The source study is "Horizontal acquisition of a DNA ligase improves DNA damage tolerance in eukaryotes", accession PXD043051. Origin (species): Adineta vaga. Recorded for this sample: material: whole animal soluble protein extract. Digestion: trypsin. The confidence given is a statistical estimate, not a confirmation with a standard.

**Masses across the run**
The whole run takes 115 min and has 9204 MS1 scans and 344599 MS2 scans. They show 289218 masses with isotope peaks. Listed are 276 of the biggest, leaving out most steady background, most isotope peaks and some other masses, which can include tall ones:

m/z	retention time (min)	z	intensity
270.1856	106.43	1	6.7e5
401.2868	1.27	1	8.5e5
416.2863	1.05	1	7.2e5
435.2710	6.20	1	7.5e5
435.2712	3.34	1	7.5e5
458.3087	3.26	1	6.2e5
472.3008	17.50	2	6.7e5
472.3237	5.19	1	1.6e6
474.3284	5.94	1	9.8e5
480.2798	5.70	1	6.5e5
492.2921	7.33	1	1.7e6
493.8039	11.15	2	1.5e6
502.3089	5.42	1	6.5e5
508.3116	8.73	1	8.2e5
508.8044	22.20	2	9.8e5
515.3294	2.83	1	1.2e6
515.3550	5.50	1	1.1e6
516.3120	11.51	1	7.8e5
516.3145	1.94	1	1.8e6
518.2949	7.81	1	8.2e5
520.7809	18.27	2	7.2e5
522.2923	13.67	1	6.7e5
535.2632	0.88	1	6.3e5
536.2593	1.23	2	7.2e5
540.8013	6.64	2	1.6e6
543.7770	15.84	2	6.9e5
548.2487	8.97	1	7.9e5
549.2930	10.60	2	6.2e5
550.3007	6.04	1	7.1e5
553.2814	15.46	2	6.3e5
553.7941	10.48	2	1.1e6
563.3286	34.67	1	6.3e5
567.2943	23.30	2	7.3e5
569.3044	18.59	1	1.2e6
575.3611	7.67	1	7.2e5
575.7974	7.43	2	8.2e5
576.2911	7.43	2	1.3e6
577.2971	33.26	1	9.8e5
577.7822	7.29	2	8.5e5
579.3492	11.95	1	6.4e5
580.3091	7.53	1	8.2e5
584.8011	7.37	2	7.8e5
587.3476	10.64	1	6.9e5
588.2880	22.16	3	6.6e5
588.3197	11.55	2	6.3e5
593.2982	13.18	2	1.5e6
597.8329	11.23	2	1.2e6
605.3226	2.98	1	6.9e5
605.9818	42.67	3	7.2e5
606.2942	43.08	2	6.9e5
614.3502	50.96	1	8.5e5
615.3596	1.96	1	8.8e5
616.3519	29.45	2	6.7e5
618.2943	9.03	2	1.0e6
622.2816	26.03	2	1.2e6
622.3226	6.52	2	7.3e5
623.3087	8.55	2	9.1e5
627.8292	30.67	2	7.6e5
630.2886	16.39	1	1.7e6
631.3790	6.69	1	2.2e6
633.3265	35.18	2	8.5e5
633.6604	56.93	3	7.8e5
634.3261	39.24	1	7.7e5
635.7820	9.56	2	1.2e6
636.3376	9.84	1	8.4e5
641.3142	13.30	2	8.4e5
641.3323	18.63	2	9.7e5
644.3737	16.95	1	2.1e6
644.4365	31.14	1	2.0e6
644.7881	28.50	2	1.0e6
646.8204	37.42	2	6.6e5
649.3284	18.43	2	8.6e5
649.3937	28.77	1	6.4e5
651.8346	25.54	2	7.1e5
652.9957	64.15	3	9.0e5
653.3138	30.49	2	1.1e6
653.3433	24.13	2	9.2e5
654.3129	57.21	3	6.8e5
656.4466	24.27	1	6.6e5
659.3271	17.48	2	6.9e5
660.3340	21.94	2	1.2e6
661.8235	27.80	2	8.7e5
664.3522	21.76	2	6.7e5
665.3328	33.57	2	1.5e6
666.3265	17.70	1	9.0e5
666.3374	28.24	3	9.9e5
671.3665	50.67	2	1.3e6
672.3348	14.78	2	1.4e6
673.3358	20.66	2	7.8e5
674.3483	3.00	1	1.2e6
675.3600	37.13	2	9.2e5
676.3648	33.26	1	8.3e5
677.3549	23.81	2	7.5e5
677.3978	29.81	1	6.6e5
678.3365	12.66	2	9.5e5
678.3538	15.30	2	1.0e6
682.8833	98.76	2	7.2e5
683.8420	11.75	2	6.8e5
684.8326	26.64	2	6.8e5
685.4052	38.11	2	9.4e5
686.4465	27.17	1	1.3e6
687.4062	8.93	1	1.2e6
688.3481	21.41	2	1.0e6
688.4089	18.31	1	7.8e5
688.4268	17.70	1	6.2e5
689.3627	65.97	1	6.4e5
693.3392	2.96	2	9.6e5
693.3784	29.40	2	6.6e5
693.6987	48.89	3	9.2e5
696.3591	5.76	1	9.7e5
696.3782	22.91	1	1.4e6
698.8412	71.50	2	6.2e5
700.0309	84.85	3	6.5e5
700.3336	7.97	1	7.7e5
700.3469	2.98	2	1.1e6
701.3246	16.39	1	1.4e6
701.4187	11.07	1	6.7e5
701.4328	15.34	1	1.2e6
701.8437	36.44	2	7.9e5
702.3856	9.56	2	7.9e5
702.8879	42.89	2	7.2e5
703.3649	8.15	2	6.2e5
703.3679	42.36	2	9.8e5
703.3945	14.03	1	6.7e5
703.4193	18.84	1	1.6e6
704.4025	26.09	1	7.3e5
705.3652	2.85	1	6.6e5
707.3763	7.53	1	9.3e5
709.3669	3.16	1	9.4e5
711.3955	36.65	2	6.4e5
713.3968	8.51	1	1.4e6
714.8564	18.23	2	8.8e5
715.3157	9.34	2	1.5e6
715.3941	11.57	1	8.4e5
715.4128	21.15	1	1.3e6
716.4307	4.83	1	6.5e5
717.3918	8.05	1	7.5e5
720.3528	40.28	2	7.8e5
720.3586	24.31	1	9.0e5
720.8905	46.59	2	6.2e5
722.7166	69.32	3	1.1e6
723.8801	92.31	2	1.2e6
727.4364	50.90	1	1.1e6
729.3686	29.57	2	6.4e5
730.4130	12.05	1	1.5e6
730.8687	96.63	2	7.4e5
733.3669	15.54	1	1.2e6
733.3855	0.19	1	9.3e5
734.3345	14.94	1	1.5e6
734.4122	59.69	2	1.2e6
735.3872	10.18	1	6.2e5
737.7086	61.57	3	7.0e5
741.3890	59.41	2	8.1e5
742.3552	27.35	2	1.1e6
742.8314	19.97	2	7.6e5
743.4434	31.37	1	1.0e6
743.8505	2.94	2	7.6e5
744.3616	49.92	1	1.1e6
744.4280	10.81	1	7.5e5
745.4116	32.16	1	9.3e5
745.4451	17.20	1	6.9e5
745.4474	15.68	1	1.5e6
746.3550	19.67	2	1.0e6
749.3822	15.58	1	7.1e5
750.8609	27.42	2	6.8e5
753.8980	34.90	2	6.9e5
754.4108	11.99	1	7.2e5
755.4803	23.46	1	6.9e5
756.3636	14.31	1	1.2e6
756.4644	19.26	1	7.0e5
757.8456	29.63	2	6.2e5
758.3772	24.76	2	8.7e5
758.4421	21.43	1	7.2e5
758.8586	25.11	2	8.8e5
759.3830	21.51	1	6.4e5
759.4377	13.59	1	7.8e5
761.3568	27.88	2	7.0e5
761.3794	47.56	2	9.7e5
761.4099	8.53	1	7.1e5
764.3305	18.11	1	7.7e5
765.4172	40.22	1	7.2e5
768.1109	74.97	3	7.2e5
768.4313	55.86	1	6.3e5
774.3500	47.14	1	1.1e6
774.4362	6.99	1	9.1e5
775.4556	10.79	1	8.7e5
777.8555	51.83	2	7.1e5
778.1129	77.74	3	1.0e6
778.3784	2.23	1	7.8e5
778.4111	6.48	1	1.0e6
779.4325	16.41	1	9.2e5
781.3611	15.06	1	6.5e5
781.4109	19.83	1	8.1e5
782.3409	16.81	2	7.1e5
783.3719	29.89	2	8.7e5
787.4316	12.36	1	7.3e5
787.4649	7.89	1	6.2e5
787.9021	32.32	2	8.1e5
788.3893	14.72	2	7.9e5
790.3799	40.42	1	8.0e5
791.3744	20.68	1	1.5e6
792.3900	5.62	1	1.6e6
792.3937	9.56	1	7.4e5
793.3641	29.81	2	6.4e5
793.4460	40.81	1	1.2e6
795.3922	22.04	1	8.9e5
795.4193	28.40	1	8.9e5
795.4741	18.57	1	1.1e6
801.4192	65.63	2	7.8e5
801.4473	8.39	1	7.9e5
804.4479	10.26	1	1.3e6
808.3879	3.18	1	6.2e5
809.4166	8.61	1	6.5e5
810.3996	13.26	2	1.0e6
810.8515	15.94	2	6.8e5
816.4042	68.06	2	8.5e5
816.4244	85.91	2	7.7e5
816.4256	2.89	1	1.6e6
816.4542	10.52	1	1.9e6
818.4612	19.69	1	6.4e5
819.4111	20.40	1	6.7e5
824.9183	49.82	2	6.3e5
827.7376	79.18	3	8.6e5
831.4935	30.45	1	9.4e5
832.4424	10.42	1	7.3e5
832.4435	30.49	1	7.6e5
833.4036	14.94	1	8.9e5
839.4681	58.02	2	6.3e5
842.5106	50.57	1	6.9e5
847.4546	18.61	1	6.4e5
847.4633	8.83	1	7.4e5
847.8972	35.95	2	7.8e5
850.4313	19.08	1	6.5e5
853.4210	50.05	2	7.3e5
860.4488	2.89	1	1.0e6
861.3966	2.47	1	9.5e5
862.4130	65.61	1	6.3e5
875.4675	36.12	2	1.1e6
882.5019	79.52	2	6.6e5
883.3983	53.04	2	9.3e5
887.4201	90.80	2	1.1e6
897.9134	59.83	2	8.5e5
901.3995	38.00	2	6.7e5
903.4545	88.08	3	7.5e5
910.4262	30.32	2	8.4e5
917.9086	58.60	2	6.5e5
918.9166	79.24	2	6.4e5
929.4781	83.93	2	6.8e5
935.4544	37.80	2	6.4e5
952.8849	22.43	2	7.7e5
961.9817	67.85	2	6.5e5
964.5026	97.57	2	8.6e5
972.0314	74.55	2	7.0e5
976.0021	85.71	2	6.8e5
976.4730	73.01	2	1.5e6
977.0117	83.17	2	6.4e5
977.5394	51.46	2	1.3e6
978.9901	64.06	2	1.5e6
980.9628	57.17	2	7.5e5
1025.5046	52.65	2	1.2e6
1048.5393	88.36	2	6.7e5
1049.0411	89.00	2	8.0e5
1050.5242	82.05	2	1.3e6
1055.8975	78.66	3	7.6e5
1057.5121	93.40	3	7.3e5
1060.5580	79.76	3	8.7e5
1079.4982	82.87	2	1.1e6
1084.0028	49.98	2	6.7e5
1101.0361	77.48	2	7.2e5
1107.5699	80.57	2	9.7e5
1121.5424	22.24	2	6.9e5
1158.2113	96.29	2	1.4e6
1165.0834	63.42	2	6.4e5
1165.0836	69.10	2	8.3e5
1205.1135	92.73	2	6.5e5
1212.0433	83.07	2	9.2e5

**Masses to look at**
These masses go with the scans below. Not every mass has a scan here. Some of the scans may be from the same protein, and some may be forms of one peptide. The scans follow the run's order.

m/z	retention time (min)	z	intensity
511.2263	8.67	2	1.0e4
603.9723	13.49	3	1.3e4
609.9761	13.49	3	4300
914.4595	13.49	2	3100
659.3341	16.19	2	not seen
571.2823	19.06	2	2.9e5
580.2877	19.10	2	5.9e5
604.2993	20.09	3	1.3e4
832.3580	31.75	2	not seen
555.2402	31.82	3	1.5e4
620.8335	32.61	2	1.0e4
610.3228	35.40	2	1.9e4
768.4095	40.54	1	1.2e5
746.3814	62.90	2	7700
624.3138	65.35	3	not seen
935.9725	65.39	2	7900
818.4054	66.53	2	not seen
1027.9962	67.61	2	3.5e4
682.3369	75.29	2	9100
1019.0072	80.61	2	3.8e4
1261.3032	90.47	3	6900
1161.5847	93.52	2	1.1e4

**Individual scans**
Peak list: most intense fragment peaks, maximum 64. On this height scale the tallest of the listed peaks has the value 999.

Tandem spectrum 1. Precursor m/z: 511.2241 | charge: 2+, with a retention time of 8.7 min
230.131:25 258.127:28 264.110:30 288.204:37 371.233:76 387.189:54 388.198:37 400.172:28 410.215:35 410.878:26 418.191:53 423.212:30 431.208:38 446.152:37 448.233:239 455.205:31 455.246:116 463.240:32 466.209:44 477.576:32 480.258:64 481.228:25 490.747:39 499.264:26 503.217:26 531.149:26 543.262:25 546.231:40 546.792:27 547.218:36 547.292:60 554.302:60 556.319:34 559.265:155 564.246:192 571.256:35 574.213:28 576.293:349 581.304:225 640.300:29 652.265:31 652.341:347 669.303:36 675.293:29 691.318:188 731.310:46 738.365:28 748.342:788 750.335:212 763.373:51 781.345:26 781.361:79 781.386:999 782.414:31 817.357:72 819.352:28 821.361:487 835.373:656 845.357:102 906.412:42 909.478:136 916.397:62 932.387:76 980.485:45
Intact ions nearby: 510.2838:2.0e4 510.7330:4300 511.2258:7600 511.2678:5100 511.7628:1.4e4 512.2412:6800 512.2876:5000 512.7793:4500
Peaks accounted for: 288.204 y2 +LR, 448.233 y3 +C[Carbamidomethyl], 576.293 y4 +Q, 691.318 y5 +D, 748.342 y6 +G, 835.373 y7 +S, 418.191 y7^2, 906.412 y8 +A, 446.152 b5, 574.213 b6 +Q, 431.208 y3-17, 559.265 y4-17, 731.310 y6-17, 817.357 y7-18
Peptide matches:
#1 DASGDQC[Carbamidomethyl]LR | firm
Source protein: MAM domain-containing protein (XAT740_LOCUS42403, A0A815WRL4, Adineta ricciae)

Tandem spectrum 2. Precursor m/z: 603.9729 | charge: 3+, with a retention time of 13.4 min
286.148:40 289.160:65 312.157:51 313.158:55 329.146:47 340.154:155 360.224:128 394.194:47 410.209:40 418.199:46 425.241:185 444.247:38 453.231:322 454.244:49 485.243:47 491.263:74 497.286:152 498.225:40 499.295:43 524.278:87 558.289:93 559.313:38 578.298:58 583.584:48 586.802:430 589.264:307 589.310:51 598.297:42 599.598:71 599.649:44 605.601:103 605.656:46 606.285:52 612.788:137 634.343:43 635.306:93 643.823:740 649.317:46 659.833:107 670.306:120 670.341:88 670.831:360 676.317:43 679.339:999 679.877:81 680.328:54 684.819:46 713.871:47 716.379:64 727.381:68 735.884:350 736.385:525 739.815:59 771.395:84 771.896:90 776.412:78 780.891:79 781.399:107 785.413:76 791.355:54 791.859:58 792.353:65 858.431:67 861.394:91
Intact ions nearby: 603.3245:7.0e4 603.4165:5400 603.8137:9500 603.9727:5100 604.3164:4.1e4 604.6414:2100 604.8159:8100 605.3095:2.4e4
Peaks accounted for: 360.224 y4, 497.286 y5 +H, 634.343 y6 +H, 771.395 y7 +H, 858.431 y8 +S, 558.289 y11^2 +GSL, 586.802 y12^2 +G, 643.823 y13^2 +N, 679.339 y14^2 +A, 735.884 y15^2 +L, 785.413 y16^2 +V, 340.154 b3 +[Glu->pyro-Glu]-EEV, 453.231 b4 +L, 524.278 b5 +A, 578.298 y12-17^2, 635.306 y13-17^2, 670.341 y14-18^2, 670.831 y14-17^2, 727.381 y15-17^2, 776.412 y16-18^2, 312.157 a3, 425.241 a4, 598.297 p-17^3, 736.385 y15^2 iso1
Peptide matches:
#1 [Glu->pyro-Glu]-EEVLANGGSLSHHHGVGK | fair
Source protein: Alkylglycerone-phosphate synthase (EDS130_LOCUS3738, A0A813RC93, Adineta ricciae), if the peptide is right

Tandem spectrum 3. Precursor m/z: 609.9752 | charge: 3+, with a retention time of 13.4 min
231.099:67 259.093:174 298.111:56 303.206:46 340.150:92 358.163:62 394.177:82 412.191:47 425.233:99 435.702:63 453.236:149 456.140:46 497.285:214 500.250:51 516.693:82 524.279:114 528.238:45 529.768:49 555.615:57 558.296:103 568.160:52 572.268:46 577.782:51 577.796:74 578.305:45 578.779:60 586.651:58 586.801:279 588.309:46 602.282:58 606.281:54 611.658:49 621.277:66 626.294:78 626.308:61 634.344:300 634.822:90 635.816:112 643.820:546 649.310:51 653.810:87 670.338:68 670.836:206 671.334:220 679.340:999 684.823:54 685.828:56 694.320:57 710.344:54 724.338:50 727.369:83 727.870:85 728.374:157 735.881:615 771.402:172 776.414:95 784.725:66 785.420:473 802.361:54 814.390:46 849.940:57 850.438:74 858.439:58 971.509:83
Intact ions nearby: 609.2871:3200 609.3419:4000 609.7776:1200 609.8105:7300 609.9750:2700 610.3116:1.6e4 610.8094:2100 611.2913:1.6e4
Peaks accounted for: 303.206 y3 +VGK, 497.285 y5 +HG, 634.344 y6 +H, 771.402 y7 +H, 858.439 y8 +S, 971.509 y9 +L, 558.296 y11^2 +GS, 586.801 y12^2 +G, 643.820 y13^2 +N, 679.340 y14^2 +A, 735.881 y15^2 +L, 785.420 y16^2 +V, 849.940 y17^2 +E, 259.093 b2 +EE, 358.163 b3 +V, 577.796 y12-18^2, 634.822 y13-18^2, 670.338 y14-18^2, 670.836 y14-17^2, 727.369 y15-17^2, 776.414 y16-18^2, 340.150 b3-18, 453.236 b4-18, 524.279 b5-18, 231.099 a2, 671.334 y14-17^2 iso1, 727.870 y15-17^2 iso1, 850.438 y17^2 iso1
Peptide matches:
#1 EEVLANGGSLSHHHGVGK | firm
Source protein: Alkylglycerone-phosphate synthase (EDS130_LOCUS3738, A0A813RC93, Adineta ricciae)

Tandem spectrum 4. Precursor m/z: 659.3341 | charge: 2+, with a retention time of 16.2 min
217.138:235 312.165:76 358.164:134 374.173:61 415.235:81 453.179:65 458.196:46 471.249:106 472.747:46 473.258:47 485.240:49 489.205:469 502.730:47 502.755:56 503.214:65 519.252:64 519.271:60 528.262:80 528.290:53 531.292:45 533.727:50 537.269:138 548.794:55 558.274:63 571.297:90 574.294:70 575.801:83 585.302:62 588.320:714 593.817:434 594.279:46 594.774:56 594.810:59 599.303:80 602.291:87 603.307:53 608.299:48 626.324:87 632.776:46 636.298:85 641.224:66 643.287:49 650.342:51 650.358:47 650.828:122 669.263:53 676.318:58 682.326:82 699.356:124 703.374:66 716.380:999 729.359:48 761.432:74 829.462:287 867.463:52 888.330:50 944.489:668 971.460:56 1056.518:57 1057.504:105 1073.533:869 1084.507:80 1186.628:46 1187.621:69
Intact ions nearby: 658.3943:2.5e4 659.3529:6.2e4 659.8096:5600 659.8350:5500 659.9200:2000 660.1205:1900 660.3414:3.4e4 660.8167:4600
Peaks accounted for: 531.292 y4, 588.320 y5 +G, 716.380 y6 +Q, 829.462 y7 +I, 415.235 y7^2, 944.489 y8 +D, 472.747 y8^2, 1073.533 y9 +E, 537.269 y9^2, 1186.628 y10 +L, 593.817 y10^2, 374.173 b3 +MLE, 489.205 b4 +D, 602.291 b5 +I, 571.297 y5-17, 699.356 y6-17, 1056.518 y9-17, 528.262 y9-18^2, 585.302 y10-17^2, 217.138 a2, 574.294 a5, 650.828 p-17^2
Peptide matches:
#1 MLEDIQGNNKR | fair

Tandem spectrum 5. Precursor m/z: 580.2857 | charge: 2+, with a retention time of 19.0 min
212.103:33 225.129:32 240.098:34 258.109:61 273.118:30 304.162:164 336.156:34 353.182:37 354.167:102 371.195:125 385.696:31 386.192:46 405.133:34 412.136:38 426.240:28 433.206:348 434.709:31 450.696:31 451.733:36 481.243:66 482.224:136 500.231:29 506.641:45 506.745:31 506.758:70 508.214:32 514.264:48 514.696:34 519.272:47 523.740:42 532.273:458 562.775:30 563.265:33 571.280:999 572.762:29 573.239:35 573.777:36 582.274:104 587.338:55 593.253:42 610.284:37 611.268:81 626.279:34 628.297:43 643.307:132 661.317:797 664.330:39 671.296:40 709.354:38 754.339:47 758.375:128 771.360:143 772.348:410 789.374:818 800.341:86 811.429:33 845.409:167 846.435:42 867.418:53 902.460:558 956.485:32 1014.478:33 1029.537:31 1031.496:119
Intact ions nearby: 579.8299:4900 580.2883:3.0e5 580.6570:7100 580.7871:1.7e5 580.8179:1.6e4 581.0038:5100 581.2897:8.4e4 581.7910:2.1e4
Peaks accounted for: 304.162 y2 +ER, 532.273 y4 +EV, 789.374 y6 +EQ, 902.460 y7 +L, 451.733 y7^2, 258.109 b2 +EQ, 371.195 b3 +L, 500.231 b4 +E, 628.297 b5 +Q, 514.264 y4-18, 643.307 y5-17, 771.360 y6-18, 772.348 y6-17, 386.192 y6-18^2, 506.758 y8-18^2, 240.098 b2-18, 353.182 b3-18, 354.167 b3-17, 482.224 b4-18, 610.284 b5-18, 611.268 b5-17, 571.280 p-18^2
Peptide matches:
#1 EQLEQEVER | fair
#2 EQLEQVEER | speculative
Source protein: Palmitoyltransferase (EDS130_LOCUS26375, A0A815CHA1, Adineta ricciae), if the peptide is right

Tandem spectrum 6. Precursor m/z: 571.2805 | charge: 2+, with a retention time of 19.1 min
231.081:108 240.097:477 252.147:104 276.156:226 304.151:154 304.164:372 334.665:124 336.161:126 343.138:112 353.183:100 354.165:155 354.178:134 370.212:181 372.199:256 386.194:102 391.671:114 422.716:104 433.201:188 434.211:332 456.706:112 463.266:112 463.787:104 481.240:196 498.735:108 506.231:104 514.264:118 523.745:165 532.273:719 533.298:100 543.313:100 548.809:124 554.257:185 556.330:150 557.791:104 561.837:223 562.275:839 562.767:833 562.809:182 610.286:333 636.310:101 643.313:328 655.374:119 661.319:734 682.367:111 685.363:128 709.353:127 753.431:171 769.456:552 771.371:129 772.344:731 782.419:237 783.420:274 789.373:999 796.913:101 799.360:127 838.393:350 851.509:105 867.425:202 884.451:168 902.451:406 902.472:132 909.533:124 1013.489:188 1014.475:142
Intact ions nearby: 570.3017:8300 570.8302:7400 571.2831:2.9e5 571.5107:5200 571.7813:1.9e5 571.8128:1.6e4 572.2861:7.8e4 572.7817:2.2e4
Peaks accounted for: 304.164 y2 +ER, 532.273 y4 +EV, 789.373 y6 +EQ, 902.451 y7 +L, 240.097 b2 +[Glu->pyro-Glu]-EQ, 353.183 b3 +L, 610.286 b5 +EQ, 838.393 b7 +EV, 514.264 y4-18, 643.313 y5-17, 771.371 y6-18, 772.344 y6-17, 884.451 y7-18, 1013.489 y8-17, 336.161 b3-17, 562.275 p-18^2, 562.767 p-17^2
Peptide matches:
#1 [Glu->pyro-Glu]-EQLEQEVER | speculative
#2 [Glu->pyro-Glu]-EQLQEEVER | speculative
Source protein: Palmitoyltransferase (EDS130_LOCUS26375, A0A815CHA1, Adineta ricciae), if the peptide is right

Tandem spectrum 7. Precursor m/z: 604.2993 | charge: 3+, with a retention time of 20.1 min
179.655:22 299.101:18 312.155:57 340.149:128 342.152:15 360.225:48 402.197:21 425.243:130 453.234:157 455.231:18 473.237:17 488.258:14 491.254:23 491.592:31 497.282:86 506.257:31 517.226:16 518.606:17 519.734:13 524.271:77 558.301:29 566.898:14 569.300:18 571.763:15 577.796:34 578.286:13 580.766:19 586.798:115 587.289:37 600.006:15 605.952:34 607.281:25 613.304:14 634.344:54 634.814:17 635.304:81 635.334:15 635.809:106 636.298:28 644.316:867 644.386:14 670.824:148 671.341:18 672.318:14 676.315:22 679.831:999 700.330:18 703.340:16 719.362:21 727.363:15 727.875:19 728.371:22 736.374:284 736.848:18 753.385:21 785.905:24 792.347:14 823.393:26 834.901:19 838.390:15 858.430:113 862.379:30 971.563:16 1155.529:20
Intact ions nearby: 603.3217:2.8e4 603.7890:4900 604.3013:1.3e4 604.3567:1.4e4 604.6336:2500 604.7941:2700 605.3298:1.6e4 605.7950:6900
Peaks accounted for: 360.225 y4, 497.282 y5 +H, 634.344 y6 +H, 858.430 y8 +SH, 586.798 y12^2, 635.304 y13^2 +N[Ammonia-loss], 670.824 y14^2 +A, 727.363 y15^2 +L, 577.796 y12-18^2, 578.286 y12-17^2, 340.149 b3-18, 453.234 b4-18, 524.271 b5-18, 580.766 b12-17^2, 635.809 y13^2 iso1
Peptide matches:
#1 EEVLAN[Ammonia-loss]GGSLSHHHGVGK | tentative
Source protein: Alkylglycerone-phosphate synthase (EDS130_LOCUS3738, A0A813RC93, Adineta ricciae), if the peptide is right

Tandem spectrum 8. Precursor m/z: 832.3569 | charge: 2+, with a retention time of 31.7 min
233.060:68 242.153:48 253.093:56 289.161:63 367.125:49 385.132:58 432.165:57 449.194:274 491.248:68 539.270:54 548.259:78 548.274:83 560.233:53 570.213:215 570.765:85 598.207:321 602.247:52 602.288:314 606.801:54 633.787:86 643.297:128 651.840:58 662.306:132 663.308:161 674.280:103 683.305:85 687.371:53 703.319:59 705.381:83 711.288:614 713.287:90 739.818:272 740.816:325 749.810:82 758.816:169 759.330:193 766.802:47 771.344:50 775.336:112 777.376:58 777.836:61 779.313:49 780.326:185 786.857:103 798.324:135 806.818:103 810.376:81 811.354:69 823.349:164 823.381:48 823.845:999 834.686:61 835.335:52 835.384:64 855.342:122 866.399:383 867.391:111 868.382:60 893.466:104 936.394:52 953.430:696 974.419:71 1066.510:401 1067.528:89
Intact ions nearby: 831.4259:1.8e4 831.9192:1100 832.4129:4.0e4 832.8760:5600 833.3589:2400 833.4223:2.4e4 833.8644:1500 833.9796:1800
Peaks accounted for: 289.161 y2 +NR, 449.194 y3 +C[Carbamidomethyl], 548.259 y4 +V, 662.306 y5 +N, 866.399 y7 +GF, 953.430 y8 +S, 1066.510 y9 +L, 602.288 y10^2 +H, 739.818 y12^2 +C[Carbamidomethyl]D, 775.336 y13^2 +A, 598.207 b5, 711.288 b6 +L, 798.324 b7 +S, 855.342 b8 +G, 432.165 y3-17, 936.394 y8-17, 570.213 a5, 823.349 p-18^2, 823.845 p-17^2, 253.093 int(DH)
Peptide matches:
#1 NAC[Carbamidomethyl]DHLSGFNVC[Carbamidomethyl]NR | firm
Source protein: Splicing factor 3B subunit 6 (XAT740_LOCUS22635, A0A814UZW9, Adineta ricciae)

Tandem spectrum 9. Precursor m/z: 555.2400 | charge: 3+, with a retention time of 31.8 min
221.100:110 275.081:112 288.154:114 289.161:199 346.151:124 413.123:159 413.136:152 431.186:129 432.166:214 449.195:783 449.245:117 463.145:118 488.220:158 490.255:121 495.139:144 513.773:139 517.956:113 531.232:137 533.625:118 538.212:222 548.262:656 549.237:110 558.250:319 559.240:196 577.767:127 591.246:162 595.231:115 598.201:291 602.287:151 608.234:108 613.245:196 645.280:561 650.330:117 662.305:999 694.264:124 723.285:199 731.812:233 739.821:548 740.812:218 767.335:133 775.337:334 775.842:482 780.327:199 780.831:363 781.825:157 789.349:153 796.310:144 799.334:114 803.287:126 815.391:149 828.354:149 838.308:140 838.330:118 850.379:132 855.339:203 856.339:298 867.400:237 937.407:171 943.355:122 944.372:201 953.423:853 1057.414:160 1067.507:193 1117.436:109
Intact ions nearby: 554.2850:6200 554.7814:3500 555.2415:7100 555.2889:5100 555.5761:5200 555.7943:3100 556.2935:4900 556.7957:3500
Same neutral mass as scan 8, in a different charge state and at about the same time. Shared peaks include scan 8's y2, y3, y4, y5, y8, y10^2, y12^2 and y13^2.
Peaks accounted for: 289.161 y2 +NR, 449.195 y3 +C[Carbamidomethyl], 548.262 y4 +V, 662.305 y5 +N, 953.423 y8 +SGF, 602.287 y10^2 +HL, 739.821 y12^2 +C[Carbamidomethyl]D, 775.337 y13^2 +A, 598.201 b5, 855.339 b8 +LSG, 432.166 y3-17, 531.232 y4-17, 645.280 y5-17, 694.264 b6-17, 838.308 b8-17, 549.237 p-18^3, 275.081 int(C[Carbamidomethyl]N), 413.123 int(C[Carbamidomethyl]DH), 775.842 y13^2 iso1
Peptide matches:
#1 NAC[Carbamidomethyl]DHLSGFNVC[Carbamidomethyl]NR | firm
Source protein: Splicing factor 3B subunit 6 (XAT740_LOCUS22635, A0A814UZW9, Adineta ricciae)

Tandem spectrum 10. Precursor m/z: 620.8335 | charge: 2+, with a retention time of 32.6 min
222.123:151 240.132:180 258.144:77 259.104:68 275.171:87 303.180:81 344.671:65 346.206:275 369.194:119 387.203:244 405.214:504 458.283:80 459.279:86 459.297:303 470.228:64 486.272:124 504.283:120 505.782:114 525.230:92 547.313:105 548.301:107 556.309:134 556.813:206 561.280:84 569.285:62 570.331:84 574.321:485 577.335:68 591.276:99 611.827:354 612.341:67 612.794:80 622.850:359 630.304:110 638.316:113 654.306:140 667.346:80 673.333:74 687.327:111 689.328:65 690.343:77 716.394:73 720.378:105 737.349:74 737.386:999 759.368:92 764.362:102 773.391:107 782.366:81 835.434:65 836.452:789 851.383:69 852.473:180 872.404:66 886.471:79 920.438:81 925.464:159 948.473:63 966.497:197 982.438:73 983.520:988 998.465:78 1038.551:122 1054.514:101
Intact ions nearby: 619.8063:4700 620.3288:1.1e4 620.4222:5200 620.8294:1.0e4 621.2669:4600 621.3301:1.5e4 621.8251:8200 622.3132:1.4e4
Peaks accounted for: 275.171 y2 +QK, 346.206 y3 +A, 459.297 y4 +I, 574.321 y5 +D, 737.386 y6 +Y, 369.194 y6^2, 836.452 y7 +V, 983.520 y8 +F, 556.309 y9^2 +K, 258.144 b2 +EK, 405.214 b3 +F, 504.283 b4 +V, 667.346 b5 +Y, 782.366 b6 +D, 966.497 b8 +IA, 547.313 y9-18^2, 240.132 b2-18, 387.203 b3-18, 486.272 b4-18, 764.362 b6-18, 948.473 b8-18, 611.827 p-18^2
Peptide matches:
#1 EKFVYDIAQK | firm
Source protein: Alkylglycerone-phosphate synthase (EDS130_LOCUS3738, A0A813RC93, Adineta ricciae)

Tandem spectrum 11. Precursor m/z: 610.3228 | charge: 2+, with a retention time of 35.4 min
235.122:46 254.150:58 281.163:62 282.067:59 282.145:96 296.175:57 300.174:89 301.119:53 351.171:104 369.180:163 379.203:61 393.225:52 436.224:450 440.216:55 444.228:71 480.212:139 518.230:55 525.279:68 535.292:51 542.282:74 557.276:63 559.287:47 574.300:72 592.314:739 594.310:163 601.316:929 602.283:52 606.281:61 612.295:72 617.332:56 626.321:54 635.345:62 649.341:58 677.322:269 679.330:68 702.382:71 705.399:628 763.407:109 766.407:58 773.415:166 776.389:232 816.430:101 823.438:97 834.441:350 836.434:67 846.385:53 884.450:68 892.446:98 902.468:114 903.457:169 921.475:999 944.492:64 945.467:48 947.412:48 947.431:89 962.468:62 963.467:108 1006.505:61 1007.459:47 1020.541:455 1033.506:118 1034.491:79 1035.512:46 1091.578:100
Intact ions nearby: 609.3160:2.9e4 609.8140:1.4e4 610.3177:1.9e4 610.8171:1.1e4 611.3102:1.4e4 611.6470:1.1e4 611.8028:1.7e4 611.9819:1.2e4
Peaks accounted for: -
Peptide matches: unidentified

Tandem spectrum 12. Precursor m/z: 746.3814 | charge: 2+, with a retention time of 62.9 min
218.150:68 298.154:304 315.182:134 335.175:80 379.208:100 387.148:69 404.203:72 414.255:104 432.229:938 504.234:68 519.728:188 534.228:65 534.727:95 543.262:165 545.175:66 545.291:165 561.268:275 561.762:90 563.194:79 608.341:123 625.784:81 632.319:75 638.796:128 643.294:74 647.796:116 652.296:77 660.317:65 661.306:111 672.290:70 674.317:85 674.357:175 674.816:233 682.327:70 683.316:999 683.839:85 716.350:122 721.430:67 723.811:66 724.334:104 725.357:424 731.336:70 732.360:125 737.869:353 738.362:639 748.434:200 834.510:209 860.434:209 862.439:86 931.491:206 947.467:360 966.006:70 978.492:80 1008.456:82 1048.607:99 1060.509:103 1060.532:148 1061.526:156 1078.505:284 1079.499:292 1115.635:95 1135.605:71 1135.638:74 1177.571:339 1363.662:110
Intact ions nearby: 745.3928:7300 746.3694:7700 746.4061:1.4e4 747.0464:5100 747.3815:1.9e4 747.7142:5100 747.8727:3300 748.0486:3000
Peaks accounted for: 335.175 y3 +GMK, 432.229 y4 +P, 561.268 y5 +E, 674.357 y6 +I, 860.434 y7 +W, 947.467 y8 +S, 1078.505 y9 +M, 1177.571 y10 +V, 1363.662 y11 +W, 682.327 y11^2, 315.182 b2 +KW, 414.255 b3 +V, 545.291 b4 +M, 632.319 b5 +S, 931.491 b7 +WI, 1060.532 b8 +E, 543.262 y5-18, 1060.509 y9-18, 298.154 b2-17, 737.869 p-17^2, 1079.499 y9 iso1
Peptide matches:
#1 KWVMSWIEPGMK | firm
Source protein: Methionine aminopeptidase 2 (XAT740_LOCUS39149, A0A815SMX4, Adineta ricciae)

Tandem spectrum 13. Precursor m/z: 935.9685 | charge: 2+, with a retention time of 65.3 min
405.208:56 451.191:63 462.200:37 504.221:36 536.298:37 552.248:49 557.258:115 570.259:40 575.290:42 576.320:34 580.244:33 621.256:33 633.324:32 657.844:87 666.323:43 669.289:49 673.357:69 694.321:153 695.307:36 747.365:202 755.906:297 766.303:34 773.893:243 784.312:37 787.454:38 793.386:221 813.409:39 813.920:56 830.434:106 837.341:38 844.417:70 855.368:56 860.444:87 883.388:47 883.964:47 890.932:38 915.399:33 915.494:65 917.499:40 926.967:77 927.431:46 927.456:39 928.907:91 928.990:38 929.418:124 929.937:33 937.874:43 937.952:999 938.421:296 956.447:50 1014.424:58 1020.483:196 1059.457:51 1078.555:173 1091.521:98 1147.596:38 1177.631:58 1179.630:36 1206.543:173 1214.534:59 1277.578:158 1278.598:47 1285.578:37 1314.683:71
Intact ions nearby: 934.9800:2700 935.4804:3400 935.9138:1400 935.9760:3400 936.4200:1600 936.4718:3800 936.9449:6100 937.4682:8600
Peaks accounted for: 673.357 y6, 915.494 y8 +EL, 1078.555 y9 +Y, 1177.631 y10 +V, 1314.683 y11 +H, 657.844 y11^2, 755.906 y13^2 +PV, 813.409 y14^2 +D, 890.932 y16-17^2, 1278.598 b12-17
Peptide matches:
#1 AGN[Deamidated]DPVHVYELVEQAAR via the M+2 peak | fair
#2 AGNDPVHVYELVEQAAR via the M+3 peak | speculative
Source protein: Alkylglycerone-phosphate synthase (EDS130_LOCUS3738, A0A813RC93, Adineta ricciae), if the peptide is right

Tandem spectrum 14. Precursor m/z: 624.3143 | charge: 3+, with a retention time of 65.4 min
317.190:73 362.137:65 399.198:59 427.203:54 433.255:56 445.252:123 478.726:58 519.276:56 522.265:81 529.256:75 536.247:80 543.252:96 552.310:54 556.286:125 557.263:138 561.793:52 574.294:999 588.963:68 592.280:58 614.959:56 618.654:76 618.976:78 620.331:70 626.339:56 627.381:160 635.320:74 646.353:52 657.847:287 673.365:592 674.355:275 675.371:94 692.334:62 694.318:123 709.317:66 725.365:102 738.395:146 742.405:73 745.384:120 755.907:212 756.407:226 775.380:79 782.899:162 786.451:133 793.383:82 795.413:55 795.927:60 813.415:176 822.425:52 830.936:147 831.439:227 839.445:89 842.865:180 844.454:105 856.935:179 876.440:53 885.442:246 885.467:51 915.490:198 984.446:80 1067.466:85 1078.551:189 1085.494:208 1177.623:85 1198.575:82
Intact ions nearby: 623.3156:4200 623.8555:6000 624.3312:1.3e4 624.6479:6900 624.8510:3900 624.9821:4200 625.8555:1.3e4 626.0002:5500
Peaks accounted for: 317.190 y3 +AAR, 445.252 y4 +Q, 574.294 y5 +E, 673.365 y6 +V, 786.451 y7 +L, 915.490 y8 +E, 1078.551 y9 +Y, 1177.623 y10 +V, 657.847 y11^2 +H, 755.907 y13^2 +PV, 813.415 y14^2 +D, 556.286 y5-18, 557.263 y5-17, 433.255 int(PVHV), 725.365 int(PVHVYE), 756.407 y13^2 iso1
Peptide matches:
#1 AGN[Deamidated]DPVHVYELVEQAAR via the M+2 peak | tentative
#2 AGNDPVHVYELVEQAAR via the M+3 peak | speculative
Source protein: Alkylglycerone-phosphate synthase (EDS130_LOCUS3738, A0A813RC93, Adineta ricciae)

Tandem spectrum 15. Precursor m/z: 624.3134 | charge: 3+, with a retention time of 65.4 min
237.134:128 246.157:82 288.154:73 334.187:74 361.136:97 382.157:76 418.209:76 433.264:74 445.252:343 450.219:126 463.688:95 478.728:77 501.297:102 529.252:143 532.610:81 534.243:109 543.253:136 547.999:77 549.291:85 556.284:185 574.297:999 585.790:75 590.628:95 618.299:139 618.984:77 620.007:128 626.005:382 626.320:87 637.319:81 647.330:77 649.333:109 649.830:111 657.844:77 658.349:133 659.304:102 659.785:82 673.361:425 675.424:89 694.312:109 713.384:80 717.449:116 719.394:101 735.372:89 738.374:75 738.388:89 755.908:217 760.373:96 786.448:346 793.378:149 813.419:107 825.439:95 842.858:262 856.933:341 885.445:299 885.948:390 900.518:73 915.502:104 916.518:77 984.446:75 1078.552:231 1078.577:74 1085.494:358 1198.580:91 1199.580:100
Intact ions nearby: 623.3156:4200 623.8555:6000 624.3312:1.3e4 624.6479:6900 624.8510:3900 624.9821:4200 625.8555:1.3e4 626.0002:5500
Peaks accounted for: 246.157 y2 +AR, 445.252 y4 +QA, 574.297 y5 +E, 673.361 y6 +V, 786.448 y7 +L, 915.502 y8 +E, 1078.552 y9 +Y, 657.844 y11^2 +HV, 755.908 y13^2 +PV, 813.419 y14^2 +D, 556.284 y5-18, 649.333 y11-17^2, 334.187 int(PVH), 649.830 y11-17^2 iso1, 658.349 y11^2 iso1
Peptide matches:
#1 AGN[Deamidated]DPVHVYELVEQAAR via the M+2 peak | fair
#2 AGNDPVHVYELVEQAAR via the M+3 peak | speculative
Source protein: Alkylglycerone-phosphate synthase (EDS130_LOCUS3738, A0A813RC93, Adineta ricciae)

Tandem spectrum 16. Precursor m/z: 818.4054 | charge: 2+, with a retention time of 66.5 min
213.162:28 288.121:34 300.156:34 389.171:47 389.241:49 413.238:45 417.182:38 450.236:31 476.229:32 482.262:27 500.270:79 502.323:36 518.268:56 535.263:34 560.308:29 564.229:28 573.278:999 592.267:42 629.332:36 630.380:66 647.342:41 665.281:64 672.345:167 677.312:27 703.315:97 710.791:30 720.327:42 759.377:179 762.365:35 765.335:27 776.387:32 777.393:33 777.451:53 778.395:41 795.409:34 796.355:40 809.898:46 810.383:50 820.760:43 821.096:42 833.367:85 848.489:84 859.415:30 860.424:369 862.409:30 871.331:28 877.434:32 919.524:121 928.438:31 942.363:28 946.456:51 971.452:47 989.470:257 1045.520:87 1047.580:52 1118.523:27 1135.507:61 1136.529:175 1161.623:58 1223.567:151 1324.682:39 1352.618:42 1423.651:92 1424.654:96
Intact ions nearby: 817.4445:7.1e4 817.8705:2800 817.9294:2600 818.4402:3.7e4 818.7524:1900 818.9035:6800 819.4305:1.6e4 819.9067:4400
Peaks accounted for: 476.229 y3 +WDR, 573.278 y4 +P, 672.345 y5 +V, 759.377 y6 +S, 860.424 y7 +T, 989.470 y8 +E, 1136.529 y9 +F, 1223.567 y10 +S, 1352.618 y11 +E, 1423.651 y12 +A, 213.162 b2 +IV, 413.238 b4 +AE, 500.270 b5 +S, 647.342 b6 +F, 776.387 b7 +E, 877.434 b8 +T, 971.452 y8-18, 1118.523 y9-18, 703.315 y12-18^2, 482.262 b5-18, 629.332 b6-18, 859.415 b8-18, 946.456 b9-18, 1045.520 b10-18, 809.898 p-17^2, 288.121 int(AES), 300.156 int(VAE), 1424.654 y12 iso1
Peptide matches:
#1 IVAESFETSVPWDR | firm
Source protein: Alkylglycerone-phosphate synthase (EDS130_LOCUS3738, A0A813RC93, Adineta ricciae)

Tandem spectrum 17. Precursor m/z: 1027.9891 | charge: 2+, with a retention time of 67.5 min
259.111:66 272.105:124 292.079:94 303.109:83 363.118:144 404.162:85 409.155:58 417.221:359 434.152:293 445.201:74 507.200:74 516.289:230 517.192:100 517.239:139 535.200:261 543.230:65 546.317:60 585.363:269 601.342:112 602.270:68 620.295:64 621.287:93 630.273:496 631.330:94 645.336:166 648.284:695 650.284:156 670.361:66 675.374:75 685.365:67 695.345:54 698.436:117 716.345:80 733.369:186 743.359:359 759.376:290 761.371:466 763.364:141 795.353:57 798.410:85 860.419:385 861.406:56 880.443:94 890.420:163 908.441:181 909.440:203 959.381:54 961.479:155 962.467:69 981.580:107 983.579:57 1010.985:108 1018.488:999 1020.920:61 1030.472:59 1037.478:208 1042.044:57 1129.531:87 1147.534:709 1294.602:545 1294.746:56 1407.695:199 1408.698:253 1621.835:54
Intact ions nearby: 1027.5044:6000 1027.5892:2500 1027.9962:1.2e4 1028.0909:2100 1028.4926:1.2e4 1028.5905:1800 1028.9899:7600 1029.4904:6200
Peaks accounted for: 417.221 y3 +NQR, 516.289 y4 +V, 645.336 y5 +E, 759.376 y6 +N, 860.419 y7 +T, 961.479 y8 +T, 1018.488 y9 +G, 1147.534 y10 +E, 1294.602 y11 +F, 1407.695 y12 +L, 1621.835 y14 +TL, 962.467 y17^2 +C[Carbamidomethyl]AA, 292.079 b2 +MC[Carbamidomethyl], 363.118 b3 +A, 434.152 b4 +A, 535.200 b5 +T, 648.284 b6 +L, 761.371 b7 +L, 908.441 b8 +F, 1037.478 b9 +E, 1129.531 y10-18, 695.345 y12-18^2, 517.192 b5-18, 630.273 b6-18, 743.359 b7-18, 890.420 b8-18, 620.295 a6, 733.369 a7, 880.443 a8, 404.162 int(C[Carbamidomethyl]AAT), 909.440 b8 iso1, 1408.698 y12 iso1
Peptide matches:
#1 MC[Carbamidomethyl]AATLLFEGTTNEVNQR | firm
Source protein: Alkylglycerone-phosphate synthase (EDS130_LOCUS3738, A0A813RC93, Adineta ricciae)

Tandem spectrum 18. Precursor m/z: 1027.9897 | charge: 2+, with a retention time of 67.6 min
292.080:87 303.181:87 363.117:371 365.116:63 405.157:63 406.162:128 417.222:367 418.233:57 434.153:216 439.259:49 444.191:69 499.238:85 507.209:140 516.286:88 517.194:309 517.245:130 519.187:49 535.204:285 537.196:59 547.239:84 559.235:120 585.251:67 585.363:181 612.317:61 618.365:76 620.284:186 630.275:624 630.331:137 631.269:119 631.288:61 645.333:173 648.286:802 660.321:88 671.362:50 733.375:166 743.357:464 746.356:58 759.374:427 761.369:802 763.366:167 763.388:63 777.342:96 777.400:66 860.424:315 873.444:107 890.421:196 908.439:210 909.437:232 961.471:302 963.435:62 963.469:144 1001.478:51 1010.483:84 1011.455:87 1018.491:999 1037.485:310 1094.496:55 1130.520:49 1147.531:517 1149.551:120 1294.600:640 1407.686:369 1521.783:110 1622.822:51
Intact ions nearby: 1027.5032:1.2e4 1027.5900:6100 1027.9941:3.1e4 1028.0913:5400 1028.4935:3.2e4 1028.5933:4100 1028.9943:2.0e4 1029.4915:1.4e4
The same precursor as scan 17 and at about the same time. Shared peaks include scan 17's y5, y6, y7, y8, y9, y10, y11 and y12.
Peaks accounted for: 303.181 y2 +QR, 417.222 y3 +N, 516.286 y4 +V, 645.333 y5 +E, 759.374 y6 +N, 860.424 y7 +T, 961.471 y8 +T, 1018.491 y9 +G, 1147.531 y10 +E, 1294.600 y11 +F, 1407.686 y12 +L, 292.080 b2 +MC[Carbamidomethyl], 363.117 b3 +A, 434.153 b4 +A, 535.204 b5 +T, 648.286 b6 +L, 761.369 b7 +L, 908.439 b8 +F, 1037.485 b9 +E, 1094.496 b10 +G, 1001.478 y9-17, 1130.520 y10-17, 873.444 y16-18^2, 517.194 b5-18, 630.275 b6-18, 743.357 b7-18, 890.421 b8-18, 507.209 a5, 733.375 a7, 909.437 b8 iso1
Peptide matches:
#1 MC[Carbamidomethyl]AATLLFEGTTNEVNQR | firm
Source protein: Alkylglycerone-phosphate synthase (EDS130_LOCUS3738, A0A813RC93, Adineta ricciae)

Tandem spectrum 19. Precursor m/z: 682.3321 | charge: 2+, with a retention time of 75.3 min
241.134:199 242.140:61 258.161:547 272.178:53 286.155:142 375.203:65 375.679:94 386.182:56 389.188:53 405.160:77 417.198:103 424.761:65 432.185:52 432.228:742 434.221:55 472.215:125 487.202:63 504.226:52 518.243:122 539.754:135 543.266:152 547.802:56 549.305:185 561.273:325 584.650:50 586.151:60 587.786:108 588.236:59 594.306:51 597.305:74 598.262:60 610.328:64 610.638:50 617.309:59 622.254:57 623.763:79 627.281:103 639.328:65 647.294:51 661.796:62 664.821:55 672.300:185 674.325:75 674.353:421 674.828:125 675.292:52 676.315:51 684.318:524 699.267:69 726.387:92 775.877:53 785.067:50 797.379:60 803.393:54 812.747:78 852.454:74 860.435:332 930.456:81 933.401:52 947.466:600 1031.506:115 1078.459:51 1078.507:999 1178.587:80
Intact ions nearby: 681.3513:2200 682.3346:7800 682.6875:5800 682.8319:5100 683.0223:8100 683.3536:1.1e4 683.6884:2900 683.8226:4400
Compared with scan 12, the neutral mass is about 128.10 Da lighter. Shared peaks include scan 12's y4, y5, y6, y7, y8 and y9. Shifted by that mass: that scan's b3 to 286.155 (b2 here), b4 to 417.198 (b3 here), b5 to 504.226 (b4 here), b7 to 803.393 (b6 here).
Peaks accounted for: 432.228 y4, 561.273 y5 +E, 674.353 y6 +I, 860.435 y7 +W, 947.466 y8 +S, 1078.507 y9 +M, 539.754 y9^2, 286.155 b2 +WV, 417.198 b3 +M, 504.226 b4 +S, 803.393 b6 +WI, 543.266 y5-18, 672.300 b5-18, 258.161 a2, 405.160 int(MSW), 518.243 int(MSWI)
Peptide matches:
#1 WVMSWIEPGMK | firm
Source protein: Methionine aminopeptidase 2 (XAT740_LOCUS39149, A0A815SMX4, Adineta ricciae)

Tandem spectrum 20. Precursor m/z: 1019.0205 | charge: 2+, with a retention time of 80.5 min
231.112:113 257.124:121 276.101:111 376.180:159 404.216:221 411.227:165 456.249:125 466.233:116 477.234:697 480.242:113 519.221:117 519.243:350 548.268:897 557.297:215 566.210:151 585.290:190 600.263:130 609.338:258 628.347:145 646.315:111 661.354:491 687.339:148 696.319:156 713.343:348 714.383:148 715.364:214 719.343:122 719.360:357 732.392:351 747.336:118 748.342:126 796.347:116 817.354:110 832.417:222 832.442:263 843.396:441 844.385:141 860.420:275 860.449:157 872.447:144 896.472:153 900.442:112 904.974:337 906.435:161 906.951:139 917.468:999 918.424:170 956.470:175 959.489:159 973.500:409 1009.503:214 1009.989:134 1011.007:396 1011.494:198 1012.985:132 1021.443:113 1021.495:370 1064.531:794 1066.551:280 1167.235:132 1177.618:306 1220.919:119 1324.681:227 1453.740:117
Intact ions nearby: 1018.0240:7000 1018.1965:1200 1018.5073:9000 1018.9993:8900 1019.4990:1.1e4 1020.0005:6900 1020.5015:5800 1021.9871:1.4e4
Peaks accounted for: 376.180 y3 +DNK, 477.234 y4 +T, 548.268 y5 +A, 661.354 y6 +L, 732.392 y7 +A, 860.449 y8 +Q, 917.468 y9 +G, 1064.531 y10 +F, 1177.618 y11 +L, 1324.681 y12 +F, 456.249 b4, 585.290 b5 +E, 713.343 b6 +Q, 860.420 b7 +F, 973.500 b8 +L, 714.383 y7-18, 715.364 y7-17, 900.442 y9-17, 696.319 b6-17, 843.396 b7-17, 956.470 b8-17, 557.297 a5, 832.417 a7, 257.124 int(GQA), 519.221 int(NEQF)
Peptide matches:
#1 LLDNEQFLFGQALATDNK | firm
Source protein: Alkylglycerone-phosphate synthase (EDS130_LOCUS3738, A0A813RC93, Adineta ricciae)

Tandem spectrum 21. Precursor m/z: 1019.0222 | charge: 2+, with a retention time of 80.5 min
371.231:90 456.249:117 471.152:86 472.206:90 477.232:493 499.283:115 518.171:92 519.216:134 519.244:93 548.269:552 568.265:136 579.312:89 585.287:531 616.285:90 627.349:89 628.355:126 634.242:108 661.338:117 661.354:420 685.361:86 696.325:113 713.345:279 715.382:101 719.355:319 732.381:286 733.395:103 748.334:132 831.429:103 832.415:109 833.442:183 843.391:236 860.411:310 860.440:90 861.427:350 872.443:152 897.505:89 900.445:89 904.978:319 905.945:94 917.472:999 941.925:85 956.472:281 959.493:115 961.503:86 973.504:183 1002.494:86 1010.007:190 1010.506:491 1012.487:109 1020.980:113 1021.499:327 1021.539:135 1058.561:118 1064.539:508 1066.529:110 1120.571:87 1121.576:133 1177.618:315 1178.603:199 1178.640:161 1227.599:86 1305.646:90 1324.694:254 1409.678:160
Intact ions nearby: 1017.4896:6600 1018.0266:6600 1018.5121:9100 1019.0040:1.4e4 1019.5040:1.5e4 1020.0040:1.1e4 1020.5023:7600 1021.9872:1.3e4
The same precursor as scan 20 and at about the same time. Recurring here: that scan's y5, y6, y7, y8, y9, y10, y11 and y12.
Peaks accounted for: 477.232 y4, 548.269 y5 +A, 661.354 y6 +L, 732.381 y7 +A, 860.440 y8 +Q, 917.472 y9 +G, 1064.539 y10 +F, 1177.618 y11 +L, 1324.694 y12 +F, 905.945 y16^2, 456.249 b4, 585.287 b5 +E, 713.345 b6 +Q, 860.411 b7 +F, 973.504 b8 +L, 1120.571 b9 +F, 1305.646 b11 +GQ, 900.445 y9-17, 568.265 b5-17, 696.325 b6-17, 843.391 b7-17, 956.472 b8-17, 1010.007 p-18^2, 1010.506 p-17^2, 472.206 int(LDNE)
Peptide matches:
#1 LLDNEQFLFGQALATDNK | firm
Source protein: Alkylglycerone-phosphate synthase (EDS130_LOCUS3738, A0A813RC93, Adineta ricciae)

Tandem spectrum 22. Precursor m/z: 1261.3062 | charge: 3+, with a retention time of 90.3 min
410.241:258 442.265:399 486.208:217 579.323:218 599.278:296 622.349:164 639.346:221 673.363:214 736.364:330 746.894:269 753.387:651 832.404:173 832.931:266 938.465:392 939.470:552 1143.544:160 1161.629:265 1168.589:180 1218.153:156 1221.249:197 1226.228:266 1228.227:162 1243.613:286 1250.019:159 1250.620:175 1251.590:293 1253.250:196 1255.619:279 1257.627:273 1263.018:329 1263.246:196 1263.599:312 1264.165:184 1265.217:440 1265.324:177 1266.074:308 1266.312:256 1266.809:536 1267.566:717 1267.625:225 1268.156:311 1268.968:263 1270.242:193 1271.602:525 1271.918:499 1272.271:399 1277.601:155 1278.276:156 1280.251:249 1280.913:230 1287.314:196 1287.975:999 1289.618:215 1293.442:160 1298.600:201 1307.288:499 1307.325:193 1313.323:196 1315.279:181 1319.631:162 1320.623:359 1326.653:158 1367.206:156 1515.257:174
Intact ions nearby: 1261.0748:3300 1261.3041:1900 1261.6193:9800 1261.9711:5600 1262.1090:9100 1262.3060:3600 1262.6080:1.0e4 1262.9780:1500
Peaks accounted for: 442.265 y4, 579.323 y5 +H, 673.363 y12^2, 746.894 y13^2 +F, 938.465 y17^2, 1515.257 y27^2, 410.241 b4, 639.346 b6 +QT, 753.387 b7 +N, 736.364 b7-17, 1255.619 p-17^3
Peptide matches:
#1 APLQQTNPPSIPIC[Carbamidomethyl]ELFPDGNFPEGQILEHPTPK | tentative
Source protein: Methionine aminopeptidase 2 (XAT740_LOCUS39149, A0A815SMX4, Adineta ricciae), if the peptide is right

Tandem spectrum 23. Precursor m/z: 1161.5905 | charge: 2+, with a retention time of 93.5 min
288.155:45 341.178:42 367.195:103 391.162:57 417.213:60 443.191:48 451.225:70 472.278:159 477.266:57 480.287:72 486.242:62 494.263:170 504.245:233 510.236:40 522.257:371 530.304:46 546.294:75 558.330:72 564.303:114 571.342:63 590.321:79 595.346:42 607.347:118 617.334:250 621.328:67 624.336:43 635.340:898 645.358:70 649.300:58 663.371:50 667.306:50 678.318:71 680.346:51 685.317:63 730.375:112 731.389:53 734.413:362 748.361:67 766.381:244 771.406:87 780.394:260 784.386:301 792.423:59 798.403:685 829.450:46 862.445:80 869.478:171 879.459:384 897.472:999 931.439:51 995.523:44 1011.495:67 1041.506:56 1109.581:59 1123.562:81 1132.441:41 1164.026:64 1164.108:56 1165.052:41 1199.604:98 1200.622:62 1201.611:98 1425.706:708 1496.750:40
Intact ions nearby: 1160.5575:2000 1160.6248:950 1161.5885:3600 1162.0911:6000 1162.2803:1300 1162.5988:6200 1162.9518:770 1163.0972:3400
Peaks accounted for: 367.195 y3 +YGK, 480.287 y4 +L, 730.375 y6 +YS, 829.450 y7 +V, 1199.604 y10 +PWS, 1425.706 y12 +PE, 522.257 b5, 635.340 b6 +I, 798.403 b7 +Y, 897.472 b8 +V, 1123.562 b10 +PE, 391.162 b4-18, 504.245 b5-18, 617.334 b6-18, 780.394 b7-18, 879.459 b8-18, 494.263 a5, 607.347 a6, 869.478 a8, 288.155 int(SSL), 510.236 int(PEPW)
Peptide matches:
#1 YASSLIYVPEPWSVYSLYGK | good
Source protein: Ceroid-lipofuscinosis neuronal protein 6 (XAT740_LOCUS24821, A0A814Y163, Adineta ricciae)

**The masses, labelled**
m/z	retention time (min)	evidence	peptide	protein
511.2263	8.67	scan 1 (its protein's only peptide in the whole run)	DASGDQC[Carbamidomethyl]LR	MAM domain-containing protein (A0A815WRL4) (rests on one peptide)
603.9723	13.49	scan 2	[Glu->pyro-Glu]-EEVLANGGSLSHHHGVGK (uncertain)	Alkylglycerone-phosphate synthase (A0A813RC93), if the peptide is right
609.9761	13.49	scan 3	EEVLANGGSLSHHHGVGK	Alkylglycerone-phosphate synthase (A0A813RC93)
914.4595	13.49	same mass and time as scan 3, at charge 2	EEVLANGGSLSHHHGVGK	Alkylglycerone-phosphate synthase (A0A813RC93)
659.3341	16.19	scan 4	MLEDIQGNNKR (uncertain)	-
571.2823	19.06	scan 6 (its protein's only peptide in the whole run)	[Glu->pyro-Glu]-EQLEQEVER (only a guess)	Palmitoyltransferase (A0A815CHA1), if the peptide is right (rests on one peptide)
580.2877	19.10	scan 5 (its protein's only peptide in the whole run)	EQLEQEVER (uncertain)	Palmitoyltransferase (A0A815CHA1), if the peptide is right (rests on one peptide)
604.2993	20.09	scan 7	EEVLAN[Ammonia-loss]GGSLSHHHGVGK (only a guess)	Alkylglycerone-phosphate synthase (A0A813RC93), if the peptide is right
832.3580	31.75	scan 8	NAC[Carbamidomethyl]DHLSGFNVC[Carbamidomethyl]NR	Splicing factor 3B subunit 6 (A0A814UZW9)
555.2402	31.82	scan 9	NAC[Carbamidomethyl]DHLSGFNVC[Carbamidomethyl]NR	Splicing factor 3B subunit 6 (A0A814UZW9)
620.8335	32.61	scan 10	EKFVYDIAQK	Alkylglycerone-phosphate synthase (A0A813RC93)
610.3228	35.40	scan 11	no label	-
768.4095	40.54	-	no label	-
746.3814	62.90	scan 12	KWVMSWIEPGMK	Methionine aminopeptidase 2 (A0A815SMX4)
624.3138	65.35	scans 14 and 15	AGN[Deamidated]DPVHVYELVEQAAR via the M+2 peak (uncertain)	Alkylglycerone-phosphate synthase (A0A813RC93)
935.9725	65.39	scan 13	AGN[Deamidated]DPVHVYELVEQAAR via the M+2 peak (uncertain)	Alkylglycerone-phosphate synthase (A0A813RC93), if the peptide is right
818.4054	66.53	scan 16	IVAESFETSVPWDR	Alkylglycerone-phosphate synthase (A0A813RC93)
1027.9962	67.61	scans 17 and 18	MC[Carbamidomethyl]AATLLFEGTTNEVNQR	Alkylglycerone-phosphate synthase (A0A813RC93)
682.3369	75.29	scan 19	WVMSWIEPGMK	Methionine aminopeptidase 2 (A0A815SMX4)
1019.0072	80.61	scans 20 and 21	LLDNEQFLFGQALATDNK	Alkylglycerone-phosphate synthase (A0A813RC93)
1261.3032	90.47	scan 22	APLQQTNPPSIPIC[Carbamidomethyl]ELFPDGNFPEGQILEHPTPK (uncertain)	Methionine aminopeptidase 2 (A0A815SMX4), if the peptide is right
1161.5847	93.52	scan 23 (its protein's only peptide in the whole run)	YASSLIYVPEPWSVYSLYGK	Ceroid-lipofuscinosis neuronal protein 6 (A0A814Y163) (rests on one peptide)

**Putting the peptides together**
- Scans 3, 10, 14, 15, 16, 17, 18, 20 and 21: 6 peptides of Alkylglycerone-phosphate synthase (EDS130_LOCUS3738, A0A813RC93, Adineta ricciae). These scans cover residues 361-378, 404-431, 464-477 and 531-565 of its 617 residues. Scans 2, 7 and 13 may belong here too.
- Scans 12 and 19: 2 peptides of Methionine aminopeptidase 2 (XAT740_LOCUS39149, A0A815SMX4, Adineta ricciae). These scans cover residues 201-212 of its 498 residues. Scan 22 may belong here too.